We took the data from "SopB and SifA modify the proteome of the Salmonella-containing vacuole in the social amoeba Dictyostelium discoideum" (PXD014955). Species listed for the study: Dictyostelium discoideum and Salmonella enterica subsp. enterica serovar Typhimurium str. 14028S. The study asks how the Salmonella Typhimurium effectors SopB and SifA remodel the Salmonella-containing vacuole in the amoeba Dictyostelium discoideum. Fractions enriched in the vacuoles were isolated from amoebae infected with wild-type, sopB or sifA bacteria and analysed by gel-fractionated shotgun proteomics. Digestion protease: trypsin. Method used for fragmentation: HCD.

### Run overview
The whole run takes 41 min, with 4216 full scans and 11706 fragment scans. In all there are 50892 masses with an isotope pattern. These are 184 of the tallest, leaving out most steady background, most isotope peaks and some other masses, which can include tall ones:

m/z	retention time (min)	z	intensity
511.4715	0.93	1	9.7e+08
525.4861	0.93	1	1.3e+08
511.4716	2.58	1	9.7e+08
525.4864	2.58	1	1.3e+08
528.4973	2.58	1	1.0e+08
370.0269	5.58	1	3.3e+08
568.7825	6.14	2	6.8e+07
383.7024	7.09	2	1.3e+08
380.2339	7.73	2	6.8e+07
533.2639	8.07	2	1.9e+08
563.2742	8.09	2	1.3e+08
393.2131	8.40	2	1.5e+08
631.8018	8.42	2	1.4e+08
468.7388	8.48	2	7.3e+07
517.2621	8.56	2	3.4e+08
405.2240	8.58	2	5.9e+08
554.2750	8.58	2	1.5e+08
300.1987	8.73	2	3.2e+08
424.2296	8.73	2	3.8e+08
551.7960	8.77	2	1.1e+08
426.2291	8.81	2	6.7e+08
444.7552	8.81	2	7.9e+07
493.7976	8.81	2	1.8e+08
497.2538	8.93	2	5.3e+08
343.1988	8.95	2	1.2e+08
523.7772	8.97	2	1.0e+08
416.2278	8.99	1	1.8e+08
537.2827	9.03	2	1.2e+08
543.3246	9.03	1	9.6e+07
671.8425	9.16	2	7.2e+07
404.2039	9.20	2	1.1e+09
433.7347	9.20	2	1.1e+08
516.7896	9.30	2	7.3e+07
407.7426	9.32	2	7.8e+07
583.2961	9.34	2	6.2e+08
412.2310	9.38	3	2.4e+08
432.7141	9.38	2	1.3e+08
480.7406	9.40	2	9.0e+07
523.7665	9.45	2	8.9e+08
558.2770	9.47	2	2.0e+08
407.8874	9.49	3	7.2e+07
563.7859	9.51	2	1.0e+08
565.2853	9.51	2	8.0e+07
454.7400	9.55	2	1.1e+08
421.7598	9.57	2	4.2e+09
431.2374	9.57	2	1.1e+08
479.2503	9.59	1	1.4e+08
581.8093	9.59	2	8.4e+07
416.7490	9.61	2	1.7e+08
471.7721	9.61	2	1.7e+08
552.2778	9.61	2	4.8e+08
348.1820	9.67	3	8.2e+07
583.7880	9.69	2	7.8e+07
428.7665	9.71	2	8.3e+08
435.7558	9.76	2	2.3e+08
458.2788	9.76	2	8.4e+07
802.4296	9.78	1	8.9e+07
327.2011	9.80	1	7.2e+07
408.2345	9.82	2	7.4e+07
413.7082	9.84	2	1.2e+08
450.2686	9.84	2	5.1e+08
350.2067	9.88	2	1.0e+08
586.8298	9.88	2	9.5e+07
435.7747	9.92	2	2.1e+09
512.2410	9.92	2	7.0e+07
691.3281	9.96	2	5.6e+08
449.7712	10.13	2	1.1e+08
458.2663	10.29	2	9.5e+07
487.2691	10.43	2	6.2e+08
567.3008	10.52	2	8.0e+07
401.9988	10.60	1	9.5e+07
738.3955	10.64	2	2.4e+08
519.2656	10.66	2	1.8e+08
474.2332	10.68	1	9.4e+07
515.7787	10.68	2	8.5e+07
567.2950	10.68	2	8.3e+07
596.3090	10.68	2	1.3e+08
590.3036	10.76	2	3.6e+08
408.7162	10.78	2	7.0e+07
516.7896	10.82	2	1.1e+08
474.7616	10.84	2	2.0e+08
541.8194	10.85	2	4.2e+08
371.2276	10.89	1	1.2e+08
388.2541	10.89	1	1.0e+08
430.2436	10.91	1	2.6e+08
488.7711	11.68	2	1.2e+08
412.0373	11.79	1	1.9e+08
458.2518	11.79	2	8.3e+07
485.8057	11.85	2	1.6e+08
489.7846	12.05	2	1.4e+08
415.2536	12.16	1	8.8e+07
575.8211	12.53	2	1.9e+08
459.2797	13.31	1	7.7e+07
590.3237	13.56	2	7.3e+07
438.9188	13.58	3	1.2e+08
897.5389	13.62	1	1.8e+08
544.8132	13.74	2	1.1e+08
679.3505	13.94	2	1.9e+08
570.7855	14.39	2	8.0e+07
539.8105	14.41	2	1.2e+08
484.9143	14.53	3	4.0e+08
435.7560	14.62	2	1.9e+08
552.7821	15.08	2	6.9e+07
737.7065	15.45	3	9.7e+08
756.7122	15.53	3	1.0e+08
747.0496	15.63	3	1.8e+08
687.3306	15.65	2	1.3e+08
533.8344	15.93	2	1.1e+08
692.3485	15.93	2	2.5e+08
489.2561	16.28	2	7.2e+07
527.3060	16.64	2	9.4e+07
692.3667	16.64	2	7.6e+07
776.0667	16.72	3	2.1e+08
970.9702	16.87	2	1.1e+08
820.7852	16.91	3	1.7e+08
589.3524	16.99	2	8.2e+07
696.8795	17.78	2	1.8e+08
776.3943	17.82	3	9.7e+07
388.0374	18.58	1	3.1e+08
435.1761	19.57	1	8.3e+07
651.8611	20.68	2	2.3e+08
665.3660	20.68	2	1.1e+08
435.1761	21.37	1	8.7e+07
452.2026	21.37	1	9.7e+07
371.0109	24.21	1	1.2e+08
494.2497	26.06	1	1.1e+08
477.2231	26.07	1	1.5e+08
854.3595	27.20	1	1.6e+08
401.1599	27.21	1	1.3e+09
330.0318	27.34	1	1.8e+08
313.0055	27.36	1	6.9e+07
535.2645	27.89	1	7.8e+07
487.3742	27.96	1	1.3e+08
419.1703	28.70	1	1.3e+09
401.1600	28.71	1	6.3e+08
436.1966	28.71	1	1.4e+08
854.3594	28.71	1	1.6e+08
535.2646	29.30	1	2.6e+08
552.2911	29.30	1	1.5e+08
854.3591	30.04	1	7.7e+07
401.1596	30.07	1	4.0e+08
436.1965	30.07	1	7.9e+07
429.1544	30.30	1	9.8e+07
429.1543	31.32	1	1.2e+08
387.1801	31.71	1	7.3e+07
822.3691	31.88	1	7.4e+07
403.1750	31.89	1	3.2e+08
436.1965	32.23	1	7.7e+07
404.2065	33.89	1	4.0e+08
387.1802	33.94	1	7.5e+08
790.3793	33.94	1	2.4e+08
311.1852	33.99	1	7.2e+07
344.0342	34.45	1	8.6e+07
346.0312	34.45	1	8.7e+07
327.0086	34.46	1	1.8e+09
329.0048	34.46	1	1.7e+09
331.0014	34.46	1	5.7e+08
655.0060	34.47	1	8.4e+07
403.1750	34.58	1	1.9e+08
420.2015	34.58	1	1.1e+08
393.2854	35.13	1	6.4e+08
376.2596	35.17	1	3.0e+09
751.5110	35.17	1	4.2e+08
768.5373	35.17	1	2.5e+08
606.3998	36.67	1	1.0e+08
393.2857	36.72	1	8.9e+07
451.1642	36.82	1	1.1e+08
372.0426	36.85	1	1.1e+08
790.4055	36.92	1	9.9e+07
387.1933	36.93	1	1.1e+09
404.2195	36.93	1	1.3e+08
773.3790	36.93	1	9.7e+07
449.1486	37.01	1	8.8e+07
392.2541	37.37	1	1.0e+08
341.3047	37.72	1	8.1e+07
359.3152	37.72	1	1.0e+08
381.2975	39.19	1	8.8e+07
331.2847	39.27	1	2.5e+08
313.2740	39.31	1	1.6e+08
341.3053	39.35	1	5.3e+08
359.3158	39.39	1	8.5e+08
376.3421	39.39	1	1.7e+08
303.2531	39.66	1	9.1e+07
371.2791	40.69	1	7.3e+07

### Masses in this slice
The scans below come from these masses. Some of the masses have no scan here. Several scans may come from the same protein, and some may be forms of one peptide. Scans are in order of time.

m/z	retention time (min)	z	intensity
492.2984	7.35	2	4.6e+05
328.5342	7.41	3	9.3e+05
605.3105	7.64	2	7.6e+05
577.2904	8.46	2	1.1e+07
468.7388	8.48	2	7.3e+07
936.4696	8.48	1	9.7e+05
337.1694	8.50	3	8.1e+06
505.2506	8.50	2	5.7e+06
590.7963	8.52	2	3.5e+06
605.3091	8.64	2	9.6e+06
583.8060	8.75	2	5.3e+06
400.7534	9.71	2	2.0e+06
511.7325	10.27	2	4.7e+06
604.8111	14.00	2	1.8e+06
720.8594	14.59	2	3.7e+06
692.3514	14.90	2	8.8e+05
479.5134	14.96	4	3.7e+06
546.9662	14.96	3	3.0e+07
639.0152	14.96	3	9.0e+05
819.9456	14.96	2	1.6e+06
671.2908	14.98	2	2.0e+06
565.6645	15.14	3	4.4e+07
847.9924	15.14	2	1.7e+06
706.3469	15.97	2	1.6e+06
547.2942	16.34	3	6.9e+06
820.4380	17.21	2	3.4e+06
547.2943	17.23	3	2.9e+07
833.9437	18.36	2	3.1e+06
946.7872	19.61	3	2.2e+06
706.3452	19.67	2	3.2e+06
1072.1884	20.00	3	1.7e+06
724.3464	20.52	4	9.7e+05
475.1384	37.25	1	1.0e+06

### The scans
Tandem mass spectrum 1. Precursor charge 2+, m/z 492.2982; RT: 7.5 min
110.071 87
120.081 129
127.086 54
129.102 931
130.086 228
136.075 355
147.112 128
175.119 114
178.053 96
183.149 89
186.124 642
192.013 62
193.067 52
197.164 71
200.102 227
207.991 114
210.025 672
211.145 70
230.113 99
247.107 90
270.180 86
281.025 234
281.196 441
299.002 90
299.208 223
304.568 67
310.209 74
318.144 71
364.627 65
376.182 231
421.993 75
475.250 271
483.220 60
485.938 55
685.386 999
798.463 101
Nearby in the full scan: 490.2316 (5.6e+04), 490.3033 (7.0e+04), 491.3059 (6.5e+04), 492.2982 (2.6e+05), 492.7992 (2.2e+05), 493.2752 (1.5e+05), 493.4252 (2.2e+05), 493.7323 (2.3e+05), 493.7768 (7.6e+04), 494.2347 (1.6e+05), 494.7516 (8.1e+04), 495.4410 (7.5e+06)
Annotated peaks: [(147.112, "y1"), (376.182, "y3"), (475.250, "y4"), (685.386, "y6"), (798.463, "y7"), (186.124, "b2"), (299.208, "b3"), (129.102, "y1-H2O"), (130.086, "y1-NH3"), (281.196, "b3-H2O"), (183.149, "int(LP-CO)"), (211.145, "int(LP)"), (310.209, "int(PIV)")]
First choice: GKLPIVNDK (fairly high, 85%)

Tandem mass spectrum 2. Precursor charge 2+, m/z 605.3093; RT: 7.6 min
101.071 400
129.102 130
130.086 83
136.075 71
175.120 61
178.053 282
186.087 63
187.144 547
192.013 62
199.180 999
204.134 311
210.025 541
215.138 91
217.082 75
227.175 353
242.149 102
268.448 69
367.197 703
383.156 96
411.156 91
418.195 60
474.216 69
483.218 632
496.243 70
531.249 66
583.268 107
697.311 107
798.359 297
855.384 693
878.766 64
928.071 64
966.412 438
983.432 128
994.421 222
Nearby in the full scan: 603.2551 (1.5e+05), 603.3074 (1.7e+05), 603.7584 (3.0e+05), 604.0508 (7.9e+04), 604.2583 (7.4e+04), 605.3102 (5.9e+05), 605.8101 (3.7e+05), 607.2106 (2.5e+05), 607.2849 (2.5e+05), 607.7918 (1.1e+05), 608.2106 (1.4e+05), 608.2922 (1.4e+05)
Annotated peaks: nothing assigned
First choice: unknown

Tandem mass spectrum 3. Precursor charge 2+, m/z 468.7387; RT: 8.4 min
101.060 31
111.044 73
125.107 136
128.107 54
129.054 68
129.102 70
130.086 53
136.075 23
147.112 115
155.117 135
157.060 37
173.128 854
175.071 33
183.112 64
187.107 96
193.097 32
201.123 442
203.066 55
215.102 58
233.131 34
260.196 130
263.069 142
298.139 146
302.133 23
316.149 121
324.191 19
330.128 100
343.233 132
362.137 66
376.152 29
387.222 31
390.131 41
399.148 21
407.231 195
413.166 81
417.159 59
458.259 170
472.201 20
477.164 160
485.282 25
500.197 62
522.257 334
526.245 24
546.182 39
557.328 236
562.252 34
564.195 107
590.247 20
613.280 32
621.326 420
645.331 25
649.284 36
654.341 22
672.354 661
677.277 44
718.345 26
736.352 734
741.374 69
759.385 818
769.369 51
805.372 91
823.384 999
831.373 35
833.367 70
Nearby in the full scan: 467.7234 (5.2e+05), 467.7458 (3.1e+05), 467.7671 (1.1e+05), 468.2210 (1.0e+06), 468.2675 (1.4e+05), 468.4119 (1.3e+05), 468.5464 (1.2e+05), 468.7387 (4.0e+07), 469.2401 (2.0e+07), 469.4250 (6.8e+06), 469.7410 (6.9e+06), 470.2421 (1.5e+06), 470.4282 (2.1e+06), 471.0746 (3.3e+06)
Annotated peaks: [(147.112, "y1"), (260.196, "y2"), (407.231, "y3"), (522.257, "y4"), (621.326, "y5"), (736.352, "y6"), (823.384, "y7"), (201.123, "b2"), (316.149, "b3"), (677.277, "b6"), (129.102, "y1-H2O"), (130.086, "y1-NH3"), (343.233, "y3-CH4SO"), (458.259, "y4-CH4SO"), (557.328, "y5-CH4SO"), (672.354, "y6-CH4SO"), (718.345, "y6-H2O"), (759.385, "y7-CH4SO"), (805.372, "y7-H2O"), (183.112, "b2-H2O"), (298.139, "b3-H2O"), (613.280, "b6-CH4SO"), (173.128, "a2"), (649.284, "a6"), (175.071, "int(SD-CO)"), (187.107, "int(DV-CO)"), (203.066, "int(SD)"), (215.102, "int(DV)"), (263.069, "int(DM(+15.99))"), (302.133, "int(SDV)"), (330.128, "int(DVD)"), (362.137, "int(VDM(+15.99))"), (376.152, "int(DM(+15.99)I)"), (417.159, "int(SDVD)"), (477.164, "int(DVDM(+15.99))")]
First choice: LSDVDM(+15.99)IK (high, 99%)

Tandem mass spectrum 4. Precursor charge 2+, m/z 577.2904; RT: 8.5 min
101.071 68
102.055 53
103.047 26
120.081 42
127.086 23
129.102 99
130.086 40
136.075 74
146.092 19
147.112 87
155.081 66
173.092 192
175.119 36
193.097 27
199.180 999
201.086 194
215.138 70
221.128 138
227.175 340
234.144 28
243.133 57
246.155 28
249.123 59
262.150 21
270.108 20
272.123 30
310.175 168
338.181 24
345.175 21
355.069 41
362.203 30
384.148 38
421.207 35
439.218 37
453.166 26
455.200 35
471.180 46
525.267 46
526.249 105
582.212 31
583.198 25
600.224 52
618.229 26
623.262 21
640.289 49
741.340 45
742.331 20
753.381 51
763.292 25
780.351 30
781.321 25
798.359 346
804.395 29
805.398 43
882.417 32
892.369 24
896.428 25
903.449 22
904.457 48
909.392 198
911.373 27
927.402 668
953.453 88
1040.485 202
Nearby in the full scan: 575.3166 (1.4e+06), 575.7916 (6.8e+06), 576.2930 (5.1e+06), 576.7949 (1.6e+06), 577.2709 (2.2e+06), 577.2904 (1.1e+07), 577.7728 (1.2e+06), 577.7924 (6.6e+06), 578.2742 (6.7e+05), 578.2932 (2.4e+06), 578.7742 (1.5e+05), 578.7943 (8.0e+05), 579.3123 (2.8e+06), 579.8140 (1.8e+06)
Annotated peaks: [(147.112, "y1"), (310.175, "y2"), (439.218, "y3"), (526.249, "y4"), (640.289, "y5"), (741.340, "y6"), (798.359, "y7"), (927.402, "y8"), (1040.485, "y9"), (227.175, "b2"), (129.102, "y1-H2O"), (130.086, "y1-NH3"), (421.207, "y3-H2O"), (623.262, "y5-NH3"), (780.351, "y7-H2O"), (909.392, "y8-H2O"), (455.200, "y8-H2O++"), (199.180, "a2"), (215.138, "int(LQ(+0.98)-CO)"), (243.133, "int(LQ(+0.98))"), (102.055, "imm E"), (136.075, "imm Y")]
First choice: ILQ(+0.98)GTNSEYK (high, 99%)

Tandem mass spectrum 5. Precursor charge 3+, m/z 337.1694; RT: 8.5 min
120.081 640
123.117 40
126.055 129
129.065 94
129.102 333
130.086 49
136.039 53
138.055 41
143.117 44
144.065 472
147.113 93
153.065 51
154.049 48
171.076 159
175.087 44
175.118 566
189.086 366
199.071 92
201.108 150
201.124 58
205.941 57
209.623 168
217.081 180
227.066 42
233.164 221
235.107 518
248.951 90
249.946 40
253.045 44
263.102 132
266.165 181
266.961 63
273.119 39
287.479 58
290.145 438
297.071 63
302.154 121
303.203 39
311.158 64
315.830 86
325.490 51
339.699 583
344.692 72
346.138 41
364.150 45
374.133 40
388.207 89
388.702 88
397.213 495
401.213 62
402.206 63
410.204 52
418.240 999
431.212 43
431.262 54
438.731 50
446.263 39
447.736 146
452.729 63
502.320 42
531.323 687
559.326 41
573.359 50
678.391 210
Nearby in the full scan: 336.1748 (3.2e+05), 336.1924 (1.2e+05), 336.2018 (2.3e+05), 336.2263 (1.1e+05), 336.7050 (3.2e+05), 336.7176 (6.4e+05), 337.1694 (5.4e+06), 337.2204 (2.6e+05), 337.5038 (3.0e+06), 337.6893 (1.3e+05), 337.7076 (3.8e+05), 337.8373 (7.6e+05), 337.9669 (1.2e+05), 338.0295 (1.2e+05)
Annotated peaks: [(175.118, "y1"), (290.145, "y2"), (418.240, "y3"), (209.623, "y3++"), (531.323, "y4"), (266.165, "y4++"), (678.391, "y5"), (339.699, "y5++"), (397.213, "y6++"), (447.736, "y7++"), (217.081, "b2"), (273.119, "y2-NH3"), (401.213, "y3-NH3"), (201.108, "y3-NH3++"), (388.207, "y6-H2O++"), (388.702, "y6-NH3++"), (438.731, "y7-H2O++"), (199.071, "b2-H2O"), (189.086, "a2"), (235.107, "int(DF-CO)"), (263.102, "int(DF)"), (346.138, "int(TDF-H2O)"), (364.150, "int(TDF)"), (120.081, "imm F")]
First choice: DTDFIKDR (high, 99%)

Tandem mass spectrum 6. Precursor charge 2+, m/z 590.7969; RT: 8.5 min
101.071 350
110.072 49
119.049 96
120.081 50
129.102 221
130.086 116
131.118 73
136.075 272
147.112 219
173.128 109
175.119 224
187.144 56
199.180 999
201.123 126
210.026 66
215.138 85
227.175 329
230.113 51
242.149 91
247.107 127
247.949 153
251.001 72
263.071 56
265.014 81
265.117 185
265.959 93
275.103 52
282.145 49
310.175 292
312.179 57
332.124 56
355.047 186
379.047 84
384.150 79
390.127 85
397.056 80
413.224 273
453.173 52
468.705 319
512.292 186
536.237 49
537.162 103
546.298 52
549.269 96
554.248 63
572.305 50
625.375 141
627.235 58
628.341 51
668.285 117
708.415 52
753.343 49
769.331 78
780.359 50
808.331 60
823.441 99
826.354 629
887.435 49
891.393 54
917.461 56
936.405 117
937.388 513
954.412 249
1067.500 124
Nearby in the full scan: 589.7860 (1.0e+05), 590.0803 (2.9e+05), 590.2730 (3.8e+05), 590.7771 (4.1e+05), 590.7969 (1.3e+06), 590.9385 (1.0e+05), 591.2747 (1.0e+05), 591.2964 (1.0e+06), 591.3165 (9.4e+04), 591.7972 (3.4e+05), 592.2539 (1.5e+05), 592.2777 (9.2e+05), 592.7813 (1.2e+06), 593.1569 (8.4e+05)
Relative to scan 4, this peptide measures about 27.01 Da heavier. The peaks in common include scan 4's b2, y1 and y2. Moved by the same mass: that scan's y8 to 954.412, y9 to 1067.500.
Annotated peaks: [(147.112, "y1"), (310.175, "y2"), (554.248, "y4"), (668.285, "y5"), (769.331, "y6"), (826.354, "y7"), (954.412, "y8"), (1067.500, "y9"), (227.175, "b2"), (129.102, "y1-H2O"), (130.086, "y1-NH3"), (536.237, "y4-H2O"), (936.405, "y8-H2O"), (937.388, "y8-NH3"), (468.705, "y8-H2O++"), (199.180, "a2"), (242.149, "int(LQ)"), (101.071, "imm Q"), (136.075, "imm Y")]
First choice: ILQGTNS(+27.99)EYK (fairly high, 85%)

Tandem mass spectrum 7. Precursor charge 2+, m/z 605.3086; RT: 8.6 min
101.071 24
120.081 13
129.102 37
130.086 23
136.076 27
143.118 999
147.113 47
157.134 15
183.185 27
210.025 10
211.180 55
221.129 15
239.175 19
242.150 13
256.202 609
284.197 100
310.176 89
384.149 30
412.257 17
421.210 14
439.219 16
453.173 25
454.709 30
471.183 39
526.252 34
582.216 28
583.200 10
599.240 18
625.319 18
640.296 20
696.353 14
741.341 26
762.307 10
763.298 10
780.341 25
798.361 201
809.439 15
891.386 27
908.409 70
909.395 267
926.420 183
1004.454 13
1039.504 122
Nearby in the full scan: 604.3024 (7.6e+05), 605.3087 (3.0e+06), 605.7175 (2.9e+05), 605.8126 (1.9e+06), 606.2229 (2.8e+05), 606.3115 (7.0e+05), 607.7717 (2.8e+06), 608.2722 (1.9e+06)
Relative to scan 6, this peptide measures about 29.02 Da heavier. Recurring here: that scan's y1 and y2. Shifted by that mass: that scan's y6 to 798.361 (y7 here).
Annotated peaks: [(147.113, "y1"), (310.176, "y2"), (439.219, "y3"), (526.252, "y4"), (640.296, "y5"), (741.341, "y6"), (798.361, "y7"), (926.420, "y8"), (1039.504, "y9"), (284.197, "b2"), (412.257, "b3"), (129.102, "y1-H2O"), (130.086, "y1-NH3"), (421.210, "y3-H2O"), (908.409, "y8-H2O"), (909.395, "y8-NH3"), (454.709, "y8-H2O++"), (143.118, "a1"), (256.202, "a2"), (242.150, "int(LQ)"), (101.071, "imm Q"), (136.076, "imm Y")]
First choice: (+57.02)-ILQGTNSEYK (fairly high, 85%)

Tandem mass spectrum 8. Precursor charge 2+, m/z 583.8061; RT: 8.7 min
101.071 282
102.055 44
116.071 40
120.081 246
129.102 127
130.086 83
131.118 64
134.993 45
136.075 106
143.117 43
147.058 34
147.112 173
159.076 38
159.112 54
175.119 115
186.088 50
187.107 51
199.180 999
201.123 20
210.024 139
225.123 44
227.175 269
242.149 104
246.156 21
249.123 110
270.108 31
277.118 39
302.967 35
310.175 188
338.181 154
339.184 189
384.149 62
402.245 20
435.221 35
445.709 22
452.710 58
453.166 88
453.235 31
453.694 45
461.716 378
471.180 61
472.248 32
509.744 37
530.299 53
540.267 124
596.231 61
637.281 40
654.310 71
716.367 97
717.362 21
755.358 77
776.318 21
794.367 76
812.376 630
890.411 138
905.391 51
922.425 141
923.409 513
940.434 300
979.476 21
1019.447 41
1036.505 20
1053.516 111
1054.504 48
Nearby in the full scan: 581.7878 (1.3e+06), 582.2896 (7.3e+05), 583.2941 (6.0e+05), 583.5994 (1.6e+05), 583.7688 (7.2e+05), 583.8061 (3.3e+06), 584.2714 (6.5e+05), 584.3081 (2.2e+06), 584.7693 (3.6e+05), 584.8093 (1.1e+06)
Relative to scan 7, this peptide measures about 43.00 Da lighter. The peaks in common include that scan's y1 and y2. Moved by the same mass: scan 7's y7 to 755.358 (y6 here).
Annotated peaks: [(147.112, "y1"), (310.175, "y2"), (453.235, "y3"), (540.267, "y4"), (654.310, "y5"), (755.358, "y6"), (812.376, "y7"), (940.434, "y8"), (1053.516, "y9"), (227.175, "b2"), (129.102, "y1-H2O"), (130.086, "y1-NH3"), (435.221, "y3-H2O"), (637.281, "y5-NH3"), (794.367, "y7-H2O"), (922.425, "y8-H2O"), (923.409, "y8-NH3"), (461.716, "y8-H2O++"), (199.180, "a2"), (159.076, "int(GT)"), (186.088, "int(QG)"), (242.149, "int(LQ)"), (101.071, "imm Q"), (136.075, "imm Y")]
First choice: ILQGTNSE(+14.02)YK (fairly high, 90%)

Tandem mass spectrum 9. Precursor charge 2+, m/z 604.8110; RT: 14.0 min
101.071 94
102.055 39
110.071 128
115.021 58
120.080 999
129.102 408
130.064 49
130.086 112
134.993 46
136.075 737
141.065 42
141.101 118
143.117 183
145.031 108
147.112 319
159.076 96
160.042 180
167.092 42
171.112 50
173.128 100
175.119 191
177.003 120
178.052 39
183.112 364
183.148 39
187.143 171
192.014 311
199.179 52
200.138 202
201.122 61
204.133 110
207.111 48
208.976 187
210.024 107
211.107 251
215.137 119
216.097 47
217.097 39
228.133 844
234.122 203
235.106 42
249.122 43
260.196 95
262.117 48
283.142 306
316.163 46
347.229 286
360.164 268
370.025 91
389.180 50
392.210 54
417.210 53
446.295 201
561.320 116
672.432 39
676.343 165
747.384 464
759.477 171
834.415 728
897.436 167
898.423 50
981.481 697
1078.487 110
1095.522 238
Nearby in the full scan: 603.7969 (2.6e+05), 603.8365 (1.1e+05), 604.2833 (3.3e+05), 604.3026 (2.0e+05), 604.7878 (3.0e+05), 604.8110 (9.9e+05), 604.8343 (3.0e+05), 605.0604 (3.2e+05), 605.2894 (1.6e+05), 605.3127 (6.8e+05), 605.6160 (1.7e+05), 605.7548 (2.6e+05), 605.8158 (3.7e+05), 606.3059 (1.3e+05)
Annotated peaks: [(147.112, "y1"), (260.196, "y2"), (347.229, "y3"), (446.295, "y4"), (561.320, "y5"), (676.343, "y6"), (747.384, "y7"), (834.415, "y8"), (981.481, "y9"), (1095.522, "y10"), (228.133, "b2"), (129.102, "y1-H2O"), (130.086, "y1-NH3"), (1078.487, "y10-NH3"), (211.107, "b2-NH3"), (200.138, "a2"), (141.065, "int(SA-H2O)"), (159.076, "int(SA)"), (173.128, "int(SL-CO)"), (183.112, "int(SL-H2O)"), (201.122, "int(SL)"), (207.111, "int(FS-CO)"), (217.097, "int(FS-H2O)"), (234.122, "int(NF-CO)"), (235.106, "int(FS)"), (262.117, "int(NF)"), (120.080, "imm F")]
First choice: INFSADDVSLK (high, 99%)

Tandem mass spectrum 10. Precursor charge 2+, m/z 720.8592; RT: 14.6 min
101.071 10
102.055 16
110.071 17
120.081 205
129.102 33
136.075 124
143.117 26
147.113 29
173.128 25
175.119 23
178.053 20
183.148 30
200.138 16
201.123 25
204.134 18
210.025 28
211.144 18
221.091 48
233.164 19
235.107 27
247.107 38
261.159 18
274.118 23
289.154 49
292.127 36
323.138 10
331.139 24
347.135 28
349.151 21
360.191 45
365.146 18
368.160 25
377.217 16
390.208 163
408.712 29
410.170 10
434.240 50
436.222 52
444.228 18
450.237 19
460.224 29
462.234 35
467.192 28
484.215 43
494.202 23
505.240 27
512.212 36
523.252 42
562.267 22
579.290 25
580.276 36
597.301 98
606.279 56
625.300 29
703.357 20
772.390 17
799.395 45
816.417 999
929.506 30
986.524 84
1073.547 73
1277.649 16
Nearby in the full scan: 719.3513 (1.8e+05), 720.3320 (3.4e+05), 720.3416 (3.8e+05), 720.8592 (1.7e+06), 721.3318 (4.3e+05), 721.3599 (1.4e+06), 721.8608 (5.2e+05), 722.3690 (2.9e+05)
Annotated peaks: nothing assigned
First choice: unassigned

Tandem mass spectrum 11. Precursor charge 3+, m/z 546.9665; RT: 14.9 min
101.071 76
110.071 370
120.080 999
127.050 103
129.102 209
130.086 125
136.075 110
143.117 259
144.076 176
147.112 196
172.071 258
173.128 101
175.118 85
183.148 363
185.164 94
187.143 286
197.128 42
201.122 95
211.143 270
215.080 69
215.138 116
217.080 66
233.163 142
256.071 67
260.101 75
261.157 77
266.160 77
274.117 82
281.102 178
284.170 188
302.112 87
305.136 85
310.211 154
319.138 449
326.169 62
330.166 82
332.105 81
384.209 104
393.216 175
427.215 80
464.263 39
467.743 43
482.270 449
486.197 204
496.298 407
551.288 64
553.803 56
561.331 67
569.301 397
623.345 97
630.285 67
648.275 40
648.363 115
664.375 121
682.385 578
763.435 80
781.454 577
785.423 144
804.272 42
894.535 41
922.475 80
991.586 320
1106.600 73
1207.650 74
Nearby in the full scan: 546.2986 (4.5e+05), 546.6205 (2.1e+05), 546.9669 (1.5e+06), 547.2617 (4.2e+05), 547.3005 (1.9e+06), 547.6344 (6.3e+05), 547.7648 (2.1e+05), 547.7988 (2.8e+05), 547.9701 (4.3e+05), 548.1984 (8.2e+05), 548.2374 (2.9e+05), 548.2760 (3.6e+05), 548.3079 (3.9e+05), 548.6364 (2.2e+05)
Annotated peaks: [(147.112, "y1"), (284.170, "y2"), (482.270, "y4"), (569.301, "y5"), (682.385, "y6"), (781.454, "y7"), (894.535, "y8"), (991.586, "y9"), (496.298, "y9++"), (172.071, "b2"), (319.138, "b3"), (129.102, "y1-H2O"), (130.086, "y1-NH3"), (266.160, "y2-H2O"), (464.263, "y4-H2O"), (551.288, "y5-H2O"), (664.375, "y6-H2O"), (763.435, "y7-H2O"), (302.112, "b3-NH3"), (630.285, "b6-H2O"), (144.076, "a2"), (173.128, "int(LS-CO)"), (183.148, "int(PI-CO)"), (187.143, "int(IT-CO)"), (197.128, "int(IT-H2O)"), (201.122, "int(LS)"), (211.143, "int(PI)"), (215.138, "int(IT)"), (217.080, "int(TD)"), (233.163, "int(FI-CO)"), (261.157, "int(FI)"), (310.211, "int(PIV)"), (326.169, "int(DPI)"), (330.166, "int(ITD)"), (427.215, "int(ITDP)"), (110.071, "imm H"), (120.080, "imm F")]
First choice: NGFITDPIVLSPTHK (high, 99%)

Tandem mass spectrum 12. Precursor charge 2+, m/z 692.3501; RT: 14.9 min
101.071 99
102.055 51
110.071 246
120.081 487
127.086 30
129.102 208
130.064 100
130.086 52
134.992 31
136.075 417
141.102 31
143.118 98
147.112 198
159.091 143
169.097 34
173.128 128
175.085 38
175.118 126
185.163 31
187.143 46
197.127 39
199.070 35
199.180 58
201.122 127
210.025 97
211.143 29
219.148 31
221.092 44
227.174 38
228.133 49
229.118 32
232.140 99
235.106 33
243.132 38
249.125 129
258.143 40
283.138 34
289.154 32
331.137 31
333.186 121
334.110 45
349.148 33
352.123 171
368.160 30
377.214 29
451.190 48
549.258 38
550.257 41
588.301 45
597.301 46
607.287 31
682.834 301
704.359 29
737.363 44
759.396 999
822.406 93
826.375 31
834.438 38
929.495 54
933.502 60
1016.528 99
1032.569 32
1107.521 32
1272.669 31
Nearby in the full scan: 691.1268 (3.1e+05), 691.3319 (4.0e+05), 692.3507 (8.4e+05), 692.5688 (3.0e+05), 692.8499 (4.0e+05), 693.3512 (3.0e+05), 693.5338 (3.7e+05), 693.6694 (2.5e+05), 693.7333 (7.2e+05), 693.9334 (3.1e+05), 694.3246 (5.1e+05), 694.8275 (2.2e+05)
Annotated peaks: [(175.118, "y1"), (232.140, "y2"), (333.186, "y3"), (549.258, "y5"), (759.396, "y7"), (929.495, "y9"), (1016.528, "y10"), (221.092, "b2"), (368.160, "b3"), (607.287, "b6-H2O"), (211.143, "int(IP)"), (235.106, "int(FS)"), (258.143, "int(SGI)"), (349.148, "int(GFSG)"), (120.081, "imm F"), (136.075, "imm Y")]
First choice: YGFSGIPITDTGR (high, 99%)

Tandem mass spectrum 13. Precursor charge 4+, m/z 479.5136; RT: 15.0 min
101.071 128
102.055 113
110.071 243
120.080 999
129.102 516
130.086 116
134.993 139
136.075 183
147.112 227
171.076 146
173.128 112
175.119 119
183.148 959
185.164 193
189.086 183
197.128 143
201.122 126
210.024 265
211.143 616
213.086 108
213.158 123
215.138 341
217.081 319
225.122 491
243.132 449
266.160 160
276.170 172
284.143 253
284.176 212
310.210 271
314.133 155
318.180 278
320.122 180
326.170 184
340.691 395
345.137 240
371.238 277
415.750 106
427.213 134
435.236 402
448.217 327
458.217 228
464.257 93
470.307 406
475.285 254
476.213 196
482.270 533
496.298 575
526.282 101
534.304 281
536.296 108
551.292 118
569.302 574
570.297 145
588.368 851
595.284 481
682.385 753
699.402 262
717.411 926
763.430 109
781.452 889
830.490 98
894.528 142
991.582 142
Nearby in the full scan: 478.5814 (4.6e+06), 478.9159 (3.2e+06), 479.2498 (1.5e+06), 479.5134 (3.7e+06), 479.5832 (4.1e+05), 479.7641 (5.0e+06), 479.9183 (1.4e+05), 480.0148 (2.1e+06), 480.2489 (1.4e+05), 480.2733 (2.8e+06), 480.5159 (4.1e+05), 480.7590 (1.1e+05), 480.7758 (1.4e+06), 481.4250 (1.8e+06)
Against scan 11, this peptide measures about 276.15 Da heavier. The peaks in common include scan 11's y1, y4, y5, y6, y7, y8, y9 and y9++. Shifted by that mass: that scan's b2 to 448.217 (b4 here), b3 to 595.284 (b5 here).
Annotated peaks: [(147.112, "y1"), (482.270, "y4"), (569.302, "y5"), (682.385, "y6"), (781.452, "y7"), (894.528, "y8"), (991.582, "y9"), (496.298, "y9++"), (276.170, "b2"), (448.217, "b4"), (595.284, "b5"), (129.102, "y1-H2O"), (130.086, "y1-NH3"), (266.160, "y2-H2O"), (464.257, "y4-H2O"), (551.292, "y5-H2O"), (310.210, "int(PIV)"), (314.133, "int(TDP)"), (318.180, "int(GFI)"), (320.122, "int(N(+0.98)GF)"), (326.170, "int(DPI)"), (110.071, "imm H"), (120.080, "imm F")]
First choice: FKN(+0.98)GFITDPIVLSPTHK (fairly high, 95%)

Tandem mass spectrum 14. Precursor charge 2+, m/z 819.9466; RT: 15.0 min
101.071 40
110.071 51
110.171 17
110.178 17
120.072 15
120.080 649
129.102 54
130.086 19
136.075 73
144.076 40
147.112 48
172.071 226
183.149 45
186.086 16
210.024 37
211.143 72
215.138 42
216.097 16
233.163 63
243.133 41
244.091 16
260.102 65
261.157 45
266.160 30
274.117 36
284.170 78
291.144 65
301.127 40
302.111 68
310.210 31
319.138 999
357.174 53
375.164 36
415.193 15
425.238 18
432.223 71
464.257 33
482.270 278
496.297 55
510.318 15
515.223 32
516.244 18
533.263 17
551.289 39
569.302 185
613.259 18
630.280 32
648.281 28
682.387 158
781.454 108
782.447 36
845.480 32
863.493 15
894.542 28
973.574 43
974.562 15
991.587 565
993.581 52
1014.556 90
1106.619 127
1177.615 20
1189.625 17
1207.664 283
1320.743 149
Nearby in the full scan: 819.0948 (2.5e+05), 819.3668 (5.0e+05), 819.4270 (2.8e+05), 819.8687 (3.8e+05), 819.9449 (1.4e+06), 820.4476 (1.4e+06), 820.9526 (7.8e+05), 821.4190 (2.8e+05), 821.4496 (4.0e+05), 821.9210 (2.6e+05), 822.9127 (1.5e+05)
The same neutral mass as scan 11, at another charge and at about the same time. Shared peaks include that scan's y2, y4, y5, y6, y7, y8, y9 and y9++.
Annotated peaks: [(147.112, "y1"), (284.170, "y2"), (482.270, "y4"), (569.302, "y5"), (682.387, "y6"), (781.454, "y7"), (894.542, "y8"), (991.587, "y9"), (496.297, "y9++"), (1106.619, "y10"), (1207.664, "y11"), (1320.743, "y12"), (172.071, "b2"), (319.138, "b3"), (432.223, "b4"), (533.263, "b5"), (129.102, "y1-H2O"), (130.086, "y1-NH3"), (266.160, "y2-H2O"), (464.257, "y4-H2O"), (551.289, "y5-H2O"), (973.574, "y9-H2O"), (974.562, "y9-NH3"), (301.127, "b3-H2O"), (302.111, "b3-NH3"), (415.193, "b4-NH3"), (516.244, "b5-NH3"), (630.280, "b6-H2O"), (144.076, "a2"), (291.144, "a3"), (183.149, "int(PI-CO)"), (211.143, "int(PI)"), (215.138, "int(IT)"), (233.163, "int(FI-CO)"), (261.157, "int(FI)"), (310.210, "int(PIV)"), (425.238, "int(DPIV)"), (110.071, "imm H"), (120.080, "imm F")]
First choice: NGFITDPIVLSPTHK (high, 99%)

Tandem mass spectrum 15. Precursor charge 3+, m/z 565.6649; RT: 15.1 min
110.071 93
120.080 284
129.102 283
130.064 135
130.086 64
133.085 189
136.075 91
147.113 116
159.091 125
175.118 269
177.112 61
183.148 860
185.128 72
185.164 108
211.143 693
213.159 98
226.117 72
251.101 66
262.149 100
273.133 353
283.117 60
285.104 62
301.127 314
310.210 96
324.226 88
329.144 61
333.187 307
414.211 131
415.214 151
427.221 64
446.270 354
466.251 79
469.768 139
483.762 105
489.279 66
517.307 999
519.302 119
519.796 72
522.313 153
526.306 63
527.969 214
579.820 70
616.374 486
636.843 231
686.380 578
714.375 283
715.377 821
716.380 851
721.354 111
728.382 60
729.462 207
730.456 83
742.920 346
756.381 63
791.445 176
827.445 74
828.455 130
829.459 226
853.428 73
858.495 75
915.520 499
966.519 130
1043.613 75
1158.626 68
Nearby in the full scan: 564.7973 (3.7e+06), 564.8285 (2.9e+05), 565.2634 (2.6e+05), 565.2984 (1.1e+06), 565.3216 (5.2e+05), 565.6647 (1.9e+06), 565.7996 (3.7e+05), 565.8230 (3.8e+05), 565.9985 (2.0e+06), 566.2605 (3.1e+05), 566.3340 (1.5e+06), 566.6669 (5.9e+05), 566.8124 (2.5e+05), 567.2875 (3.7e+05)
Annotated peaks: [(175.118, "y1"), (262.149, "y2"), (333.187, "y3"), (446.270, "y4"), (517.307, "y5"), (616.374, "y6"), (729.462, "y7"), (858.495, "y8"), (915.520, "y9"), (1043.613, "y10"), (522.313, "y10++"), (1158.626, "y11"), (579.820, "y11++"), (636.843, "y12++"), (686.380, "y13++"), (742.920, "y14++"), (791.445, "y15++"), (527.969, "y15+++"), (211.143, "b2"), (324.226, "b3"), (966.519, "b9"), (483.762, "b9++"), (183.148, "a2"), (185.128, "int(AL)"), (185.164, "int(IV-CO)"), (213.159, "int(IV)"), (310.210, "int(PIV)"), (329.144, "int(VND)")]
First choice: LPIVNDKGELVALASR (high, 99%)

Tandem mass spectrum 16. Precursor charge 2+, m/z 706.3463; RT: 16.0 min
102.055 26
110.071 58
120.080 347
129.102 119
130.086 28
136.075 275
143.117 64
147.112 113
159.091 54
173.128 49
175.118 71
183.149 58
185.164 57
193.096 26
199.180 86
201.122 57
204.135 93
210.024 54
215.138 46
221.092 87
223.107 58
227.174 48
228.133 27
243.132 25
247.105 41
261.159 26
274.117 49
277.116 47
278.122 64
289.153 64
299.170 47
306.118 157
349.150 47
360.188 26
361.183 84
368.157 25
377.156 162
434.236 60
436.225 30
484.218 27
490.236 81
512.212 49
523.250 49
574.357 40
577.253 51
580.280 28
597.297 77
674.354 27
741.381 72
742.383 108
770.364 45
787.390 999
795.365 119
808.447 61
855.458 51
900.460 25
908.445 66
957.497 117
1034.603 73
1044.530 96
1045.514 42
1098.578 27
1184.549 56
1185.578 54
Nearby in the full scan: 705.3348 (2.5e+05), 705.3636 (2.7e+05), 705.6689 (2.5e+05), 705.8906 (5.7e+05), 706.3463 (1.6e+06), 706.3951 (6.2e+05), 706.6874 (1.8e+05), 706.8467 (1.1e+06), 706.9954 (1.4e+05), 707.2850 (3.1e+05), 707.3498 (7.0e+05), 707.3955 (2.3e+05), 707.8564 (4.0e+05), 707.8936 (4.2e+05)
Against scan 12, this peptide measures about 27.99 Da heavier. The peaks in common include scan 12's b2, b3 and y1. Moved by the same mass: that scan's y3 to 361.183, y5 to 577.253, y7 to 787.390, y9 to 957.497, y10 to 1044.530.
Annotated peaks: [(175.118, "y1"), (361.183, "y3"), (577.253, "y5"), (787.390, "y7"), (957.497, "y9"), (1044.530, "y10"), (221.092, "b2"), (368.157, "b3"), (512.212, "b5"), (770.364, "y7-NH3"), (193.096, "a2"), (484.218, "a5"), (215.138, "int(IT)"), (349.150, "int(GFSG)"), (120.080, "imm F"), (136.075, "imm Y")]
First choice: YGFSGIPITDT(+27.99)GR (fairly high, 85%)

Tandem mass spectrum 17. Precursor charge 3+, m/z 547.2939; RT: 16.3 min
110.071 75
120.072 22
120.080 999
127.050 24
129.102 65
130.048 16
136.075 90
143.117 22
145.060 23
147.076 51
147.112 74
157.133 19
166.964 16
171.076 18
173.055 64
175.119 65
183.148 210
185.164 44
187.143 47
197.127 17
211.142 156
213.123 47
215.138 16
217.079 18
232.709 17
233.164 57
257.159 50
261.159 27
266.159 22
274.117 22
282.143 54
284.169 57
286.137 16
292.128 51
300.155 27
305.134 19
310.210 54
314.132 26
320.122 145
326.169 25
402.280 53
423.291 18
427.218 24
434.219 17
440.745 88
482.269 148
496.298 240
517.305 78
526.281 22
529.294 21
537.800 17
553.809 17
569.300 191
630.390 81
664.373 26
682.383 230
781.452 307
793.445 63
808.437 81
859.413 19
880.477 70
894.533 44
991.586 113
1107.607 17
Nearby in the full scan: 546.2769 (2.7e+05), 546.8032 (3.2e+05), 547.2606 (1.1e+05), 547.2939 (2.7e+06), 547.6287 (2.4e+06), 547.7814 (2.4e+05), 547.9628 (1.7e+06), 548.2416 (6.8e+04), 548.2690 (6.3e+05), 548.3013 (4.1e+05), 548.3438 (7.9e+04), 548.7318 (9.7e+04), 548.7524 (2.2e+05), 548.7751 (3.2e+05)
Relative to scan 14, the neutral mass is about 0.98 Da heavier. Shared peaks include that scan's y2, y4, y5, y6, y7, y8, y9 and y9++. Moved by the same mass: that scan's b2 to 173.055, b3 to 320.122.
Annotated peaks: [(147.112, "y1"), (284.169, "y2"), (482.269, "y4"), (569.300, "y5"), (682.383, "y6"), (781.452, "y7"), (894.533, "y8"), (991.586, "y9"), (496.298, "y9++"), (553.809, "y10++"), (173.055, "b2"), (320.122, "b3"), (859.413, "b8"), (129.102, "y1-H2O"), (266.159, "y2-H2O"), (664.373, "y6-H2O"), (145.060, "a2"), (292.128, "a3"), (183.148, "int(PI-CO)"), (187.143, "int(IT-CO)"), (197.127, "int(IT-H2O)"), (211.142, "int(PI)"), (215.138, "int(IT)"), (217.079, "int(TD)"), (233.164, "int(FI-CO)"), (261.159, "int(FI)"), (286.137, "int(SPT)"), (310.210, "int(PIV)"), (314.132, "int(TDP)"), (326.169, "int(DPI)"), (423.291, "int(PIVL)"), (427.218, "int(ITDP)"), (110.071, "imm H"), (120.080, "imm F")]
First choice: N(+0.98)GFITDPIVLSPTHK (high, 98%)

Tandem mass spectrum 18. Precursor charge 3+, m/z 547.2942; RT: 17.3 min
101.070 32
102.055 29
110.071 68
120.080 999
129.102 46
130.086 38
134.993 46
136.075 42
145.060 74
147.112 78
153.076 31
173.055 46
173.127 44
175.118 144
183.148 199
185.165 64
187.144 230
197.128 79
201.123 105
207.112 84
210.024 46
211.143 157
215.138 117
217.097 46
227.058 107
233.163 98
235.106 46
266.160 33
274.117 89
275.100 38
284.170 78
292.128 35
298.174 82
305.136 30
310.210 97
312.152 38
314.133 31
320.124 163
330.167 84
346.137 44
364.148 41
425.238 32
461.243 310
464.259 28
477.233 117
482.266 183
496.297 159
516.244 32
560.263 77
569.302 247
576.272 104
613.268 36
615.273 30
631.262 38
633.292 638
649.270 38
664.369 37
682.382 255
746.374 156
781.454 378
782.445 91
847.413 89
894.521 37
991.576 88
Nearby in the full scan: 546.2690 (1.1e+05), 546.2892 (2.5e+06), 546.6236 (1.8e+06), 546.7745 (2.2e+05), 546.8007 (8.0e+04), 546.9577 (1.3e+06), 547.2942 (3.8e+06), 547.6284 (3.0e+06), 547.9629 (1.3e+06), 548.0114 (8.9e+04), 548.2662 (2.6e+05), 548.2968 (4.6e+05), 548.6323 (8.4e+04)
The same precursor as scan 17. Shared peaks include scan 17's y1, y2, y4, y5, y6, y7, y9 and y9++.
Annotated peaks: [(147.112, "y1"), (284.170, "y2"), (482.266, "y4"), (569.302, "y5"), (682.382, "y6"), (781.454, "y7"), (991.576, "y9"), (496.297, "y9++"), (173.055, "b2"), (320.124, "b3"), (649.270, "b6"), (129.102, "y1-H2O"), (130.086, "y1-NH3"), (266.160, "y2-H2O"), (464.259, "y4-H2O"), (664.369, "y6-H2O"), (516.244, "b5-H2O"), (631.262, "b6-H2O"), (145.060, "a2"), (292.128, "a3"), (173.127, "int(LS-CO)"), (183.148, "int(PI-CO)"), (187.144, "int(IT-CO)"), (197.128, "int(IT-H2O)"), (201.123, "int(LS)"), (211.143, "int(PI)"), (215.138, "int(IT)"), (298.174, "int(LSP)"), (310.210, "int(PIV)"), (314.133, "int(TDP)"), (425.238, "int(DPIV)"), (477.233, "int(FITD)"), (110.071, "imm H"), (120.080, "imm F")]
First choice: N(+0.98)GFITDPIVLSPTHK (high, 98%)

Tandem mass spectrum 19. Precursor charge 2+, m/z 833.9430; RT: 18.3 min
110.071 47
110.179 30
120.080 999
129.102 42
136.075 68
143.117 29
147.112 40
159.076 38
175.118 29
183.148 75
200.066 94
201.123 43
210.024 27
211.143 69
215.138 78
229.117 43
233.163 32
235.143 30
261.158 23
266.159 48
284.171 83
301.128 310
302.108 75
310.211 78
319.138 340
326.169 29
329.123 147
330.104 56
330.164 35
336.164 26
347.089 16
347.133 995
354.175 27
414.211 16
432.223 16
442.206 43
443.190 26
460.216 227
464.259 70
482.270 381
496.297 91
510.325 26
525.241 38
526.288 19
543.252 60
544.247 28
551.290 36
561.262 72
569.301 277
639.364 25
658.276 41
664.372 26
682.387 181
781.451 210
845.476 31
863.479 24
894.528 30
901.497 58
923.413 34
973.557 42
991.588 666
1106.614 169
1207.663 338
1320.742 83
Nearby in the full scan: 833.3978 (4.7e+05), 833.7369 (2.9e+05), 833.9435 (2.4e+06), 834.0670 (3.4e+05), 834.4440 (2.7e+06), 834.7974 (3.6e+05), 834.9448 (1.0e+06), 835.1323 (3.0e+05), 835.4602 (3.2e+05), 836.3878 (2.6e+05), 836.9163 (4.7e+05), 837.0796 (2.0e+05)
Against scan 14, this peptide measures about 27.99 Da heavier. The peaks in common include that scan's y6, y7, y8, y9, y9++, y10, y11 and y12. Shifted by that mass: that scan's b2 to 200.066, b3 to 347.133, b4 to 460.216, b5 to 561.262.
Annotated peaks: [(147.112, "y1"), (284.171, "y2"), (482.270, "y4"), (569.301, "y5"), (682.387, "y6"), (781.451, "y7"), (894.528, "y8"), (991.588, "y9"), (496.297, "y9++"), (1106.614, "y10"), (1207.663, "y11"), (1320.742, "y12"), (200.066, "b2"), (347.133, "b3"), (460.216, "b4"), (561.262, "b5"), (129.102, "y1-H2O"), (266.159, "y2-H2O"), (464.259, "y4-H2O"), (551.290, "y5-H2O"), (664.372, "y6-H2O"), (329.123, "b3-H2O"), (330.104, "b3-NH3"), (442.206, "b4-H2O"), (443.190, "b4-NH3"), (543.252, "b5-H2O"), (658.276, "b6-H2O"), (319.138, "a3"), (432.223, "a4"), (183.148, "int(PI-CO)"), (201.123, "int(LS)"), (211.143, "int(PI)"), (215.138, "int(IT)"), (233.163, "int(FI-CO)"), (261.158, "int(FI)"), (310.211, "int(PIV)"), (326.169, "int(DPI)"), (330.164, "int(ITD)"), (336.164, "int(PTH)"), (510.325, "int(PIVLS)"), (110.071, "imm H"), (120.080, "imm F")]
First choice: (+27.99)-NGFITDPIVLSPTHK (medium, 80%)

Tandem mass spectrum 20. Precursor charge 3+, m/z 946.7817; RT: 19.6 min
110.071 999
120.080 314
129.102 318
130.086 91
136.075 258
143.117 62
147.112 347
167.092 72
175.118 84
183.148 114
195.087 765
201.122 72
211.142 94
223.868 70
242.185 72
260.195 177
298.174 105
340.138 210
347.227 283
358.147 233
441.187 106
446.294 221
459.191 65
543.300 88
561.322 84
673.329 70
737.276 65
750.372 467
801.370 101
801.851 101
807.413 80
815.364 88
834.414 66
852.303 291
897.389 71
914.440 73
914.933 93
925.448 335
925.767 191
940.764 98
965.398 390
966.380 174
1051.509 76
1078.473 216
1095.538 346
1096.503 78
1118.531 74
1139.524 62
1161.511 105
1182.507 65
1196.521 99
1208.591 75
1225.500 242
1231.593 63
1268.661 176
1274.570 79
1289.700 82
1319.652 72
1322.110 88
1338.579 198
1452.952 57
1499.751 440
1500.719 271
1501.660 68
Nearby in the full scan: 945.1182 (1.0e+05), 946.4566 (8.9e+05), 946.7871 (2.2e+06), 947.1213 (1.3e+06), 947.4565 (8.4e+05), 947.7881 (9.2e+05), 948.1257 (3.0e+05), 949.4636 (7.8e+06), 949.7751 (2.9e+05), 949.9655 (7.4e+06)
Annotated peaks: [(147.112, "y1"), (260.195, "y2"), (347.227, "y3"), (446.294, "y4"), (561.322, "y5"), (834.414, "y8"), (1095.538, "y10"), (1208.591, "y11"), (673.329, "y12++"), (1499.751, "y14"), (750.372, "y14++"), (1322.110, "y23++"), (195.087, "b2"), (358.147, "b3"), (459.191, "b4"), (737.276, "b6"), (852.303, "b7"), (965.398, "b8"), (1078.473, "b9"), (1225.500, "b10"), (1338.579, "b11"), (815.364, "b14++"), (1196.521, "b21++"), (129.102, "y1-H2O"), (130.086, "y1-NH3"), (242.185, "y2-H2O"), (543.300, "y5-H2O"), (1231.593, "y22-H2O++"), (340.138, "b3-H2O"), (441.187, "b4-H2O"), (1161.511, "b10-CH4SO"), (167.092, "a2"), (940.764, "p-NH3+++"), (183.148, "int(LP-CO)"), (201.122, "int(SL)"), (211.142, "int(LP)"), (110.071, "imm H"), (120.080, "imm F"), (136.075, "imm Y")]
First choice: HGYTYDDLIM(+15.99)LPGHINFSADDVSLK selected as M+1 (fairly high, 85%)

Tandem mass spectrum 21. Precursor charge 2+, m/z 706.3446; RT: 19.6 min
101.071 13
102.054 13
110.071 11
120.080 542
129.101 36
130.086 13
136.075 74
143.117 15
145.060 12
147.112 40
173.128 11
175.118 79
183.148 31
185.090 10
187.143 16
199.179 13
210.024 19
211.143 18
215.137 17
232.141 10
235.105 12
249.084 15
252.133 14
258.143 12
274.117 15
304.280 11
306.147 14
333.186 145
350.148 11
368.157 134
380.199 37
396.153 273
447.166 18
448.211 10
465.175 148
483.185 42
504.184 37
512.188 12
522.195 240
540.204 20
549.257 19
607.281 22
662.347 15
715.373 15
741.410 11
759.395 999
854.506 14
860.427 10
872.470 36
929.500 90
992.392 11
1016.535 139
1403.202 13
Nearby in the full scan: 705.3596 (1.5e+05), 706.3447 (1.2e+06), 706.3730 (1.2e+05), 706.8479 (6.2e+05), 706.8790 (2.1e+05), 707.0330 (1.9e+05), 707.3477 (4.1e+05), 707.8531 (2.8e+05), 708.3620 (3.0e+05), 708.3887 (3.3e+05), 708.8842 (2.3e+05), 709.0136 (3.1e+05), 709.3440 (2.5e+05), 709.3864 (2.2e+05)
Against scan 12, the neutral mass is about 27.99 Da heavier. Recurring here: that scan's y1, y2, y3, y5, y7, y9 and y10. Moved by the same mass: that scan's b2 to 249.084, b3 to 396.153.
Annotated peaks: [(175.118, "y1"), (232.141, "y2"), (333.186, "y3"), (448.211, "y4"), (549.257, "y5"), (662.347, "y6"), (759.395, "y7"), (380.199, "y7++"), (872.470, "y8"), (929.500, "y9"), (1016.535, "y10"), (249.084, "b2"), (396.153, "b3"), (483.185, "b4"), (540.204, "b5"), (465.175, "b4-H2O"), (522.195, "b5-H2O"), (368.157, "a3"), (145.060, "int(SG)"), (183.148, "int(IP-CO)"), (187.143, "int(IT-CO)"), (211.143, "int(IP)"), (215.137, "int(IT)"), (235.105, "int(FS)"), (258.143, "int(SGI)"), (120.080, "imm F"), (136.075, "imm Y")]
First choice: (+27.99)-YGFSGIPITDTGR (fairly high, 90%)

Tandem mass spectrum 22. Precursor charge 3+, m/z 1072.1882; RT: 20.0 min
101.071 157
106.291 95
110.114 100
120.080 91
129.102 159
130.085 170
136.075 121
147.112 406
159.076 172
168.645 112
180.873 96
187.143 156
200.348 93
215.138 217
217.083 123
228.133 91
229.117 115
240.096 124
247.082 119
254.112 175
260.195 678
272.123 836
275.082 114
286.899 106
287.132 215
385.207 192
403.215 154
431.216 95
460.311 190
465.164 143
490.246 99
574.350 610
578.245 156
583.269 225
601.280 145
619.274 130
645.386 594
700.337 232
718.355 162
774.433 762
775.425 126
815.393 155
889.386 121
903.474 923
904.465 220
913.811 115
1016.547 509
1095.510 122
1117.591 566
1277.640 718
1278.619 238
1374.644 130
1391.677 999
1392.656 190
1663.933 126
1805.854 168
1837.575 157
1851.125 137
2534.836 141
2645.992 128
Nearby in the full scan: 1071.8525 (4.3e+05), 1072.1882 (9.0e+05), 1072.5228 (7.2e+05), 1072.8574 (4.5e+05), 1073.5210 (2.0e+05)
Annotated peaks: [(147.112, "y1"), (260.195, "y2"), (187.143, "y3++"), (460.311, "y4"), (574.350, "y5"), (645.386, "y6"), (774.433, "y7"), (903.474, "y8"), (1016.547, "y9"), (1117.591, "y10"), (1277.640, "y11"), (1391.677, "y12"), (1805.854, "y16"), (403.215, "b4"), (490.246, "b5"), (718.355, "b7"), (129.102, "y1-H2O"), (130.085, "y1-NH3"), (1374.644, "y12-NH3"), (815.393, "y14-H2O++"), (272.123, "b3-H2O"), (385.207, "b4-H2O"), (601.280, "b6-H2O"), (700.337, "b7-H2O"), (159.076, "int(TG)"), (215.138, "int(TL)"), (229.117, "int(EV)"), (287.132, "int(TGQ)"), (465.164, "int(M(+15.99)TTD)"), (101.071, "imm Q")]
First choice: STTLSEVM(+15.99)TTDLITGQQNC(+57.02)TLEEANSILK selected as M+1 (high, 99%)

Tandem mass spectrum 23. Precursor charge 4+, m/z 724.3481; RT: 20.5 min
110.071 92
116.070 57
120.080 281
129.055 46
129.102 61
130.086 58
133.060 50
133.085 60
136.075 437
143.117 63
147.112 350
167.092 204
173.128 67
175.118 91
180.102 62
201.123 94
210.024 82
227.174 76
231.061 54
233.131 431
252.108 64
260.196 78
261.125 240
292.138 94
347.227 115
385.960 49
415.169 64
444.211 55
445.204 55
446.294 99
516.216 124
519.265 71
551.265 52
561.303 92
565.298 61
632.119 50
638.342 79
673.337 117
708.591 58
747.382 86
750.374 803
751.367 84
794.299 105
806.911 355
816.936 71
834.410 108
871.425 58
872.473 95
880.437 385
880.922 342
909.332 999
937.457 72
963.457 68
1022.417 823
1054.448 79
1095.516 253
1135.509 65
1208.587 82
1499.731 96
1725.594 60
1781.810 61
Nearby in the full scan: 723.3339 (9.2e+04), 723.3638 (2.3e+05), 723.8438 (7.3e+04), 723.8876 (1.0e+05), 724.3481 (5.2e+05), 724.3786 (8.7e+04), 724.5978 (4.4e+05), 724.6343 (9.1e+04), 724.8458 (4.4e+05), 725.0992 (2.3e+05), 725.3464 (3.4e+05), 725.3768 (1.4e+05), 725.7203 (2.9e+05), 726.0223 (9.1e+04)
Relative to scan 9, this peptide measures about 1685.76 Da heavier. Shared peaks include scan 9's y1, y2, y3, y4, y7, y8 and y10.
Annotated peaks: [(147.112, "y1"), (260.196, "y2"), (347.227, "y3"), (446.294, "y4"), (747.382, "y7"), (834.410, "y8"), (1095.516, "y10"), (673.337, "y12++"), (1499.731, "y14"), (750.374, "y14++"), (806.911, "y15++"), (880.437, "y16++"), (252.108, "b2"), (415.169, "b3"), (516.216, "b4"), (794.299, "b6"), (909.332, "b7"), (1022.417, "b8"), (1135.509, "b9"), (129.102, "y1-H2O"), (130.086, "y1-NH3"), (871.425, "y16-H2O++"), (1781.810, "b15-H2O"), (167.092, "a1"), (173.128, "int(SL-CO)"), (201.123, "int(SL)"), (227.174, "int(LI)"), (231.061, "int(DD)"), (233.131, "int(IM(+15.99)-CO)"), (261.125, "int(IM(+15.99))"), (292.138, "int(PGH)"), (519.265, "int(PGHIN)"), (110.071, "imm H"), (120.080, "imm F"), (136.075, "imm Y")]
First choice: (+57.02)-HGYTYDDLIM(+15.99)LPGHINFSADDVSLK (low, 55%); else H(+57.02)GYTYDDLIM(+15.99)LPGHINFSADDVSLK (very low, 20%)
Same sequence; the site is what is uncertain.

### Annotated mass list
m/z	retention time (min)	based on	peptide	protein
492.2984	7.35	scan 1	GKLPIVNDK	impdh
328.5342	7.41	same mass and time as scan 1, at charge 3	GKLPIVNDK	impdh
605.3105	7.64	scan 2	unknown	-
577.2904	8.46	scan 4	ILQ(+0.98)GTNSEYK	impdh
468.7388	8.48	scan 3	LSDVDM(+15.99)IK	impdh
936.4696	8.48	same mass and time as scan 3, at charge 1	LSDVDM(+15.99)IK	impdh
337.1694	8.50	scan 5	DTDFIKDR	impdh
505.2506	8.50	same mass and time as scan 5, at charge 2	DTDFIKDR	impdh
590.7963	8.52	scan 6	ILQGTNS(+27.99)EYK	impdh
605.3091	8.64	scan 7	(+57.02)-ILQGTNSEYK	impdh
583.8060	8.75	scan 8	ILQGTNSE(+14.02)YK	impdh
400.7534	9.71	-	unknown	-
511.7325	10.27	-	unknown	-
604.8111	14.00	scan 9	INFSADDVSLK	impdh
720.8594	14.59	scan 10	unknown	-
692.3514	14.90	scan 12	YGFSGIPITDTGR	impdh
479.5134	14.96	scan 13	FKN(+0.98)GFITDPIVLSPTHK	impdh
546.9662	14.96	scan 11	NGFITDPIVLSPTHK	impdh
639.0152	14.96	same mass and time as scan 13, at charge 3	FKN(+0.98)GFITDPIVLSPTHK	impdh
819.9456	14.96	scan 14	NGFITDPIVLSPTHK	impdh
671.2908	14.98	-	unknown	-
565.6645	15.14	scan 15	LPIVNDKGELVALASR	impdh
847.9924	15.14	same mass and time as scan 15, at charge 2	LPIVNDKGELVALASR	impdh
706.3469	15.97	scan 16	YGFSGIPITDT(+27.99)GR	impdh
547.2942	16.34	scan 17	N(+0.98)GFITDPIVLSPTHK	impdh
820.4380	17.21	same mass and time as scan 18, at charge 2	N(+0.98)GFITDPIVLSPTHK	impdh
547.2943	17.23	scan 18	N(+0.98)GFITDPIVLSPTHK	impdh
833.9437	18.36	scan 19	(+27.99)-NGFITDPIVLSPTHK (uncertain)	impdh, if the peptide is right
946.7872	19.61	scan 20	HGYTYDDLIM(+15.99)LPGHINFSADDVSLK selected as M+1	impdh
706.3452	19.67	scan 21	(+27.99)-YGFSGIPITDTGR	impdh
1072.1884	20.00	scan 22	STTLSEVM(+15.99)TTDLITGQQNC(+57.02)TLEEANSILK selected as M+1	impdh
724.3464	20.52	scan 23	(+57.02)-HGYTYDDLIM(+15.99)LPGHINFSADDVSLK (uncertain)	impdh, if the peptide is right
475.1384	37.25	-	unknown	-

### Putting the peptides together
- Scans 1, 3, 4, 5, 6, 7, 8, 9, 11, 12, 13, 14, 15, 16, 17, 18, 20, 21 and 22: 11 peptides of Inosine-5'-monophosphate dehydrogenase (impdh, Q54QQ0). These scans cover residues 7-16, 34-58, 116-140, 143-155, 168-204 and 209-226 of its 515 residues. Scans 19 and 23 may belong here too.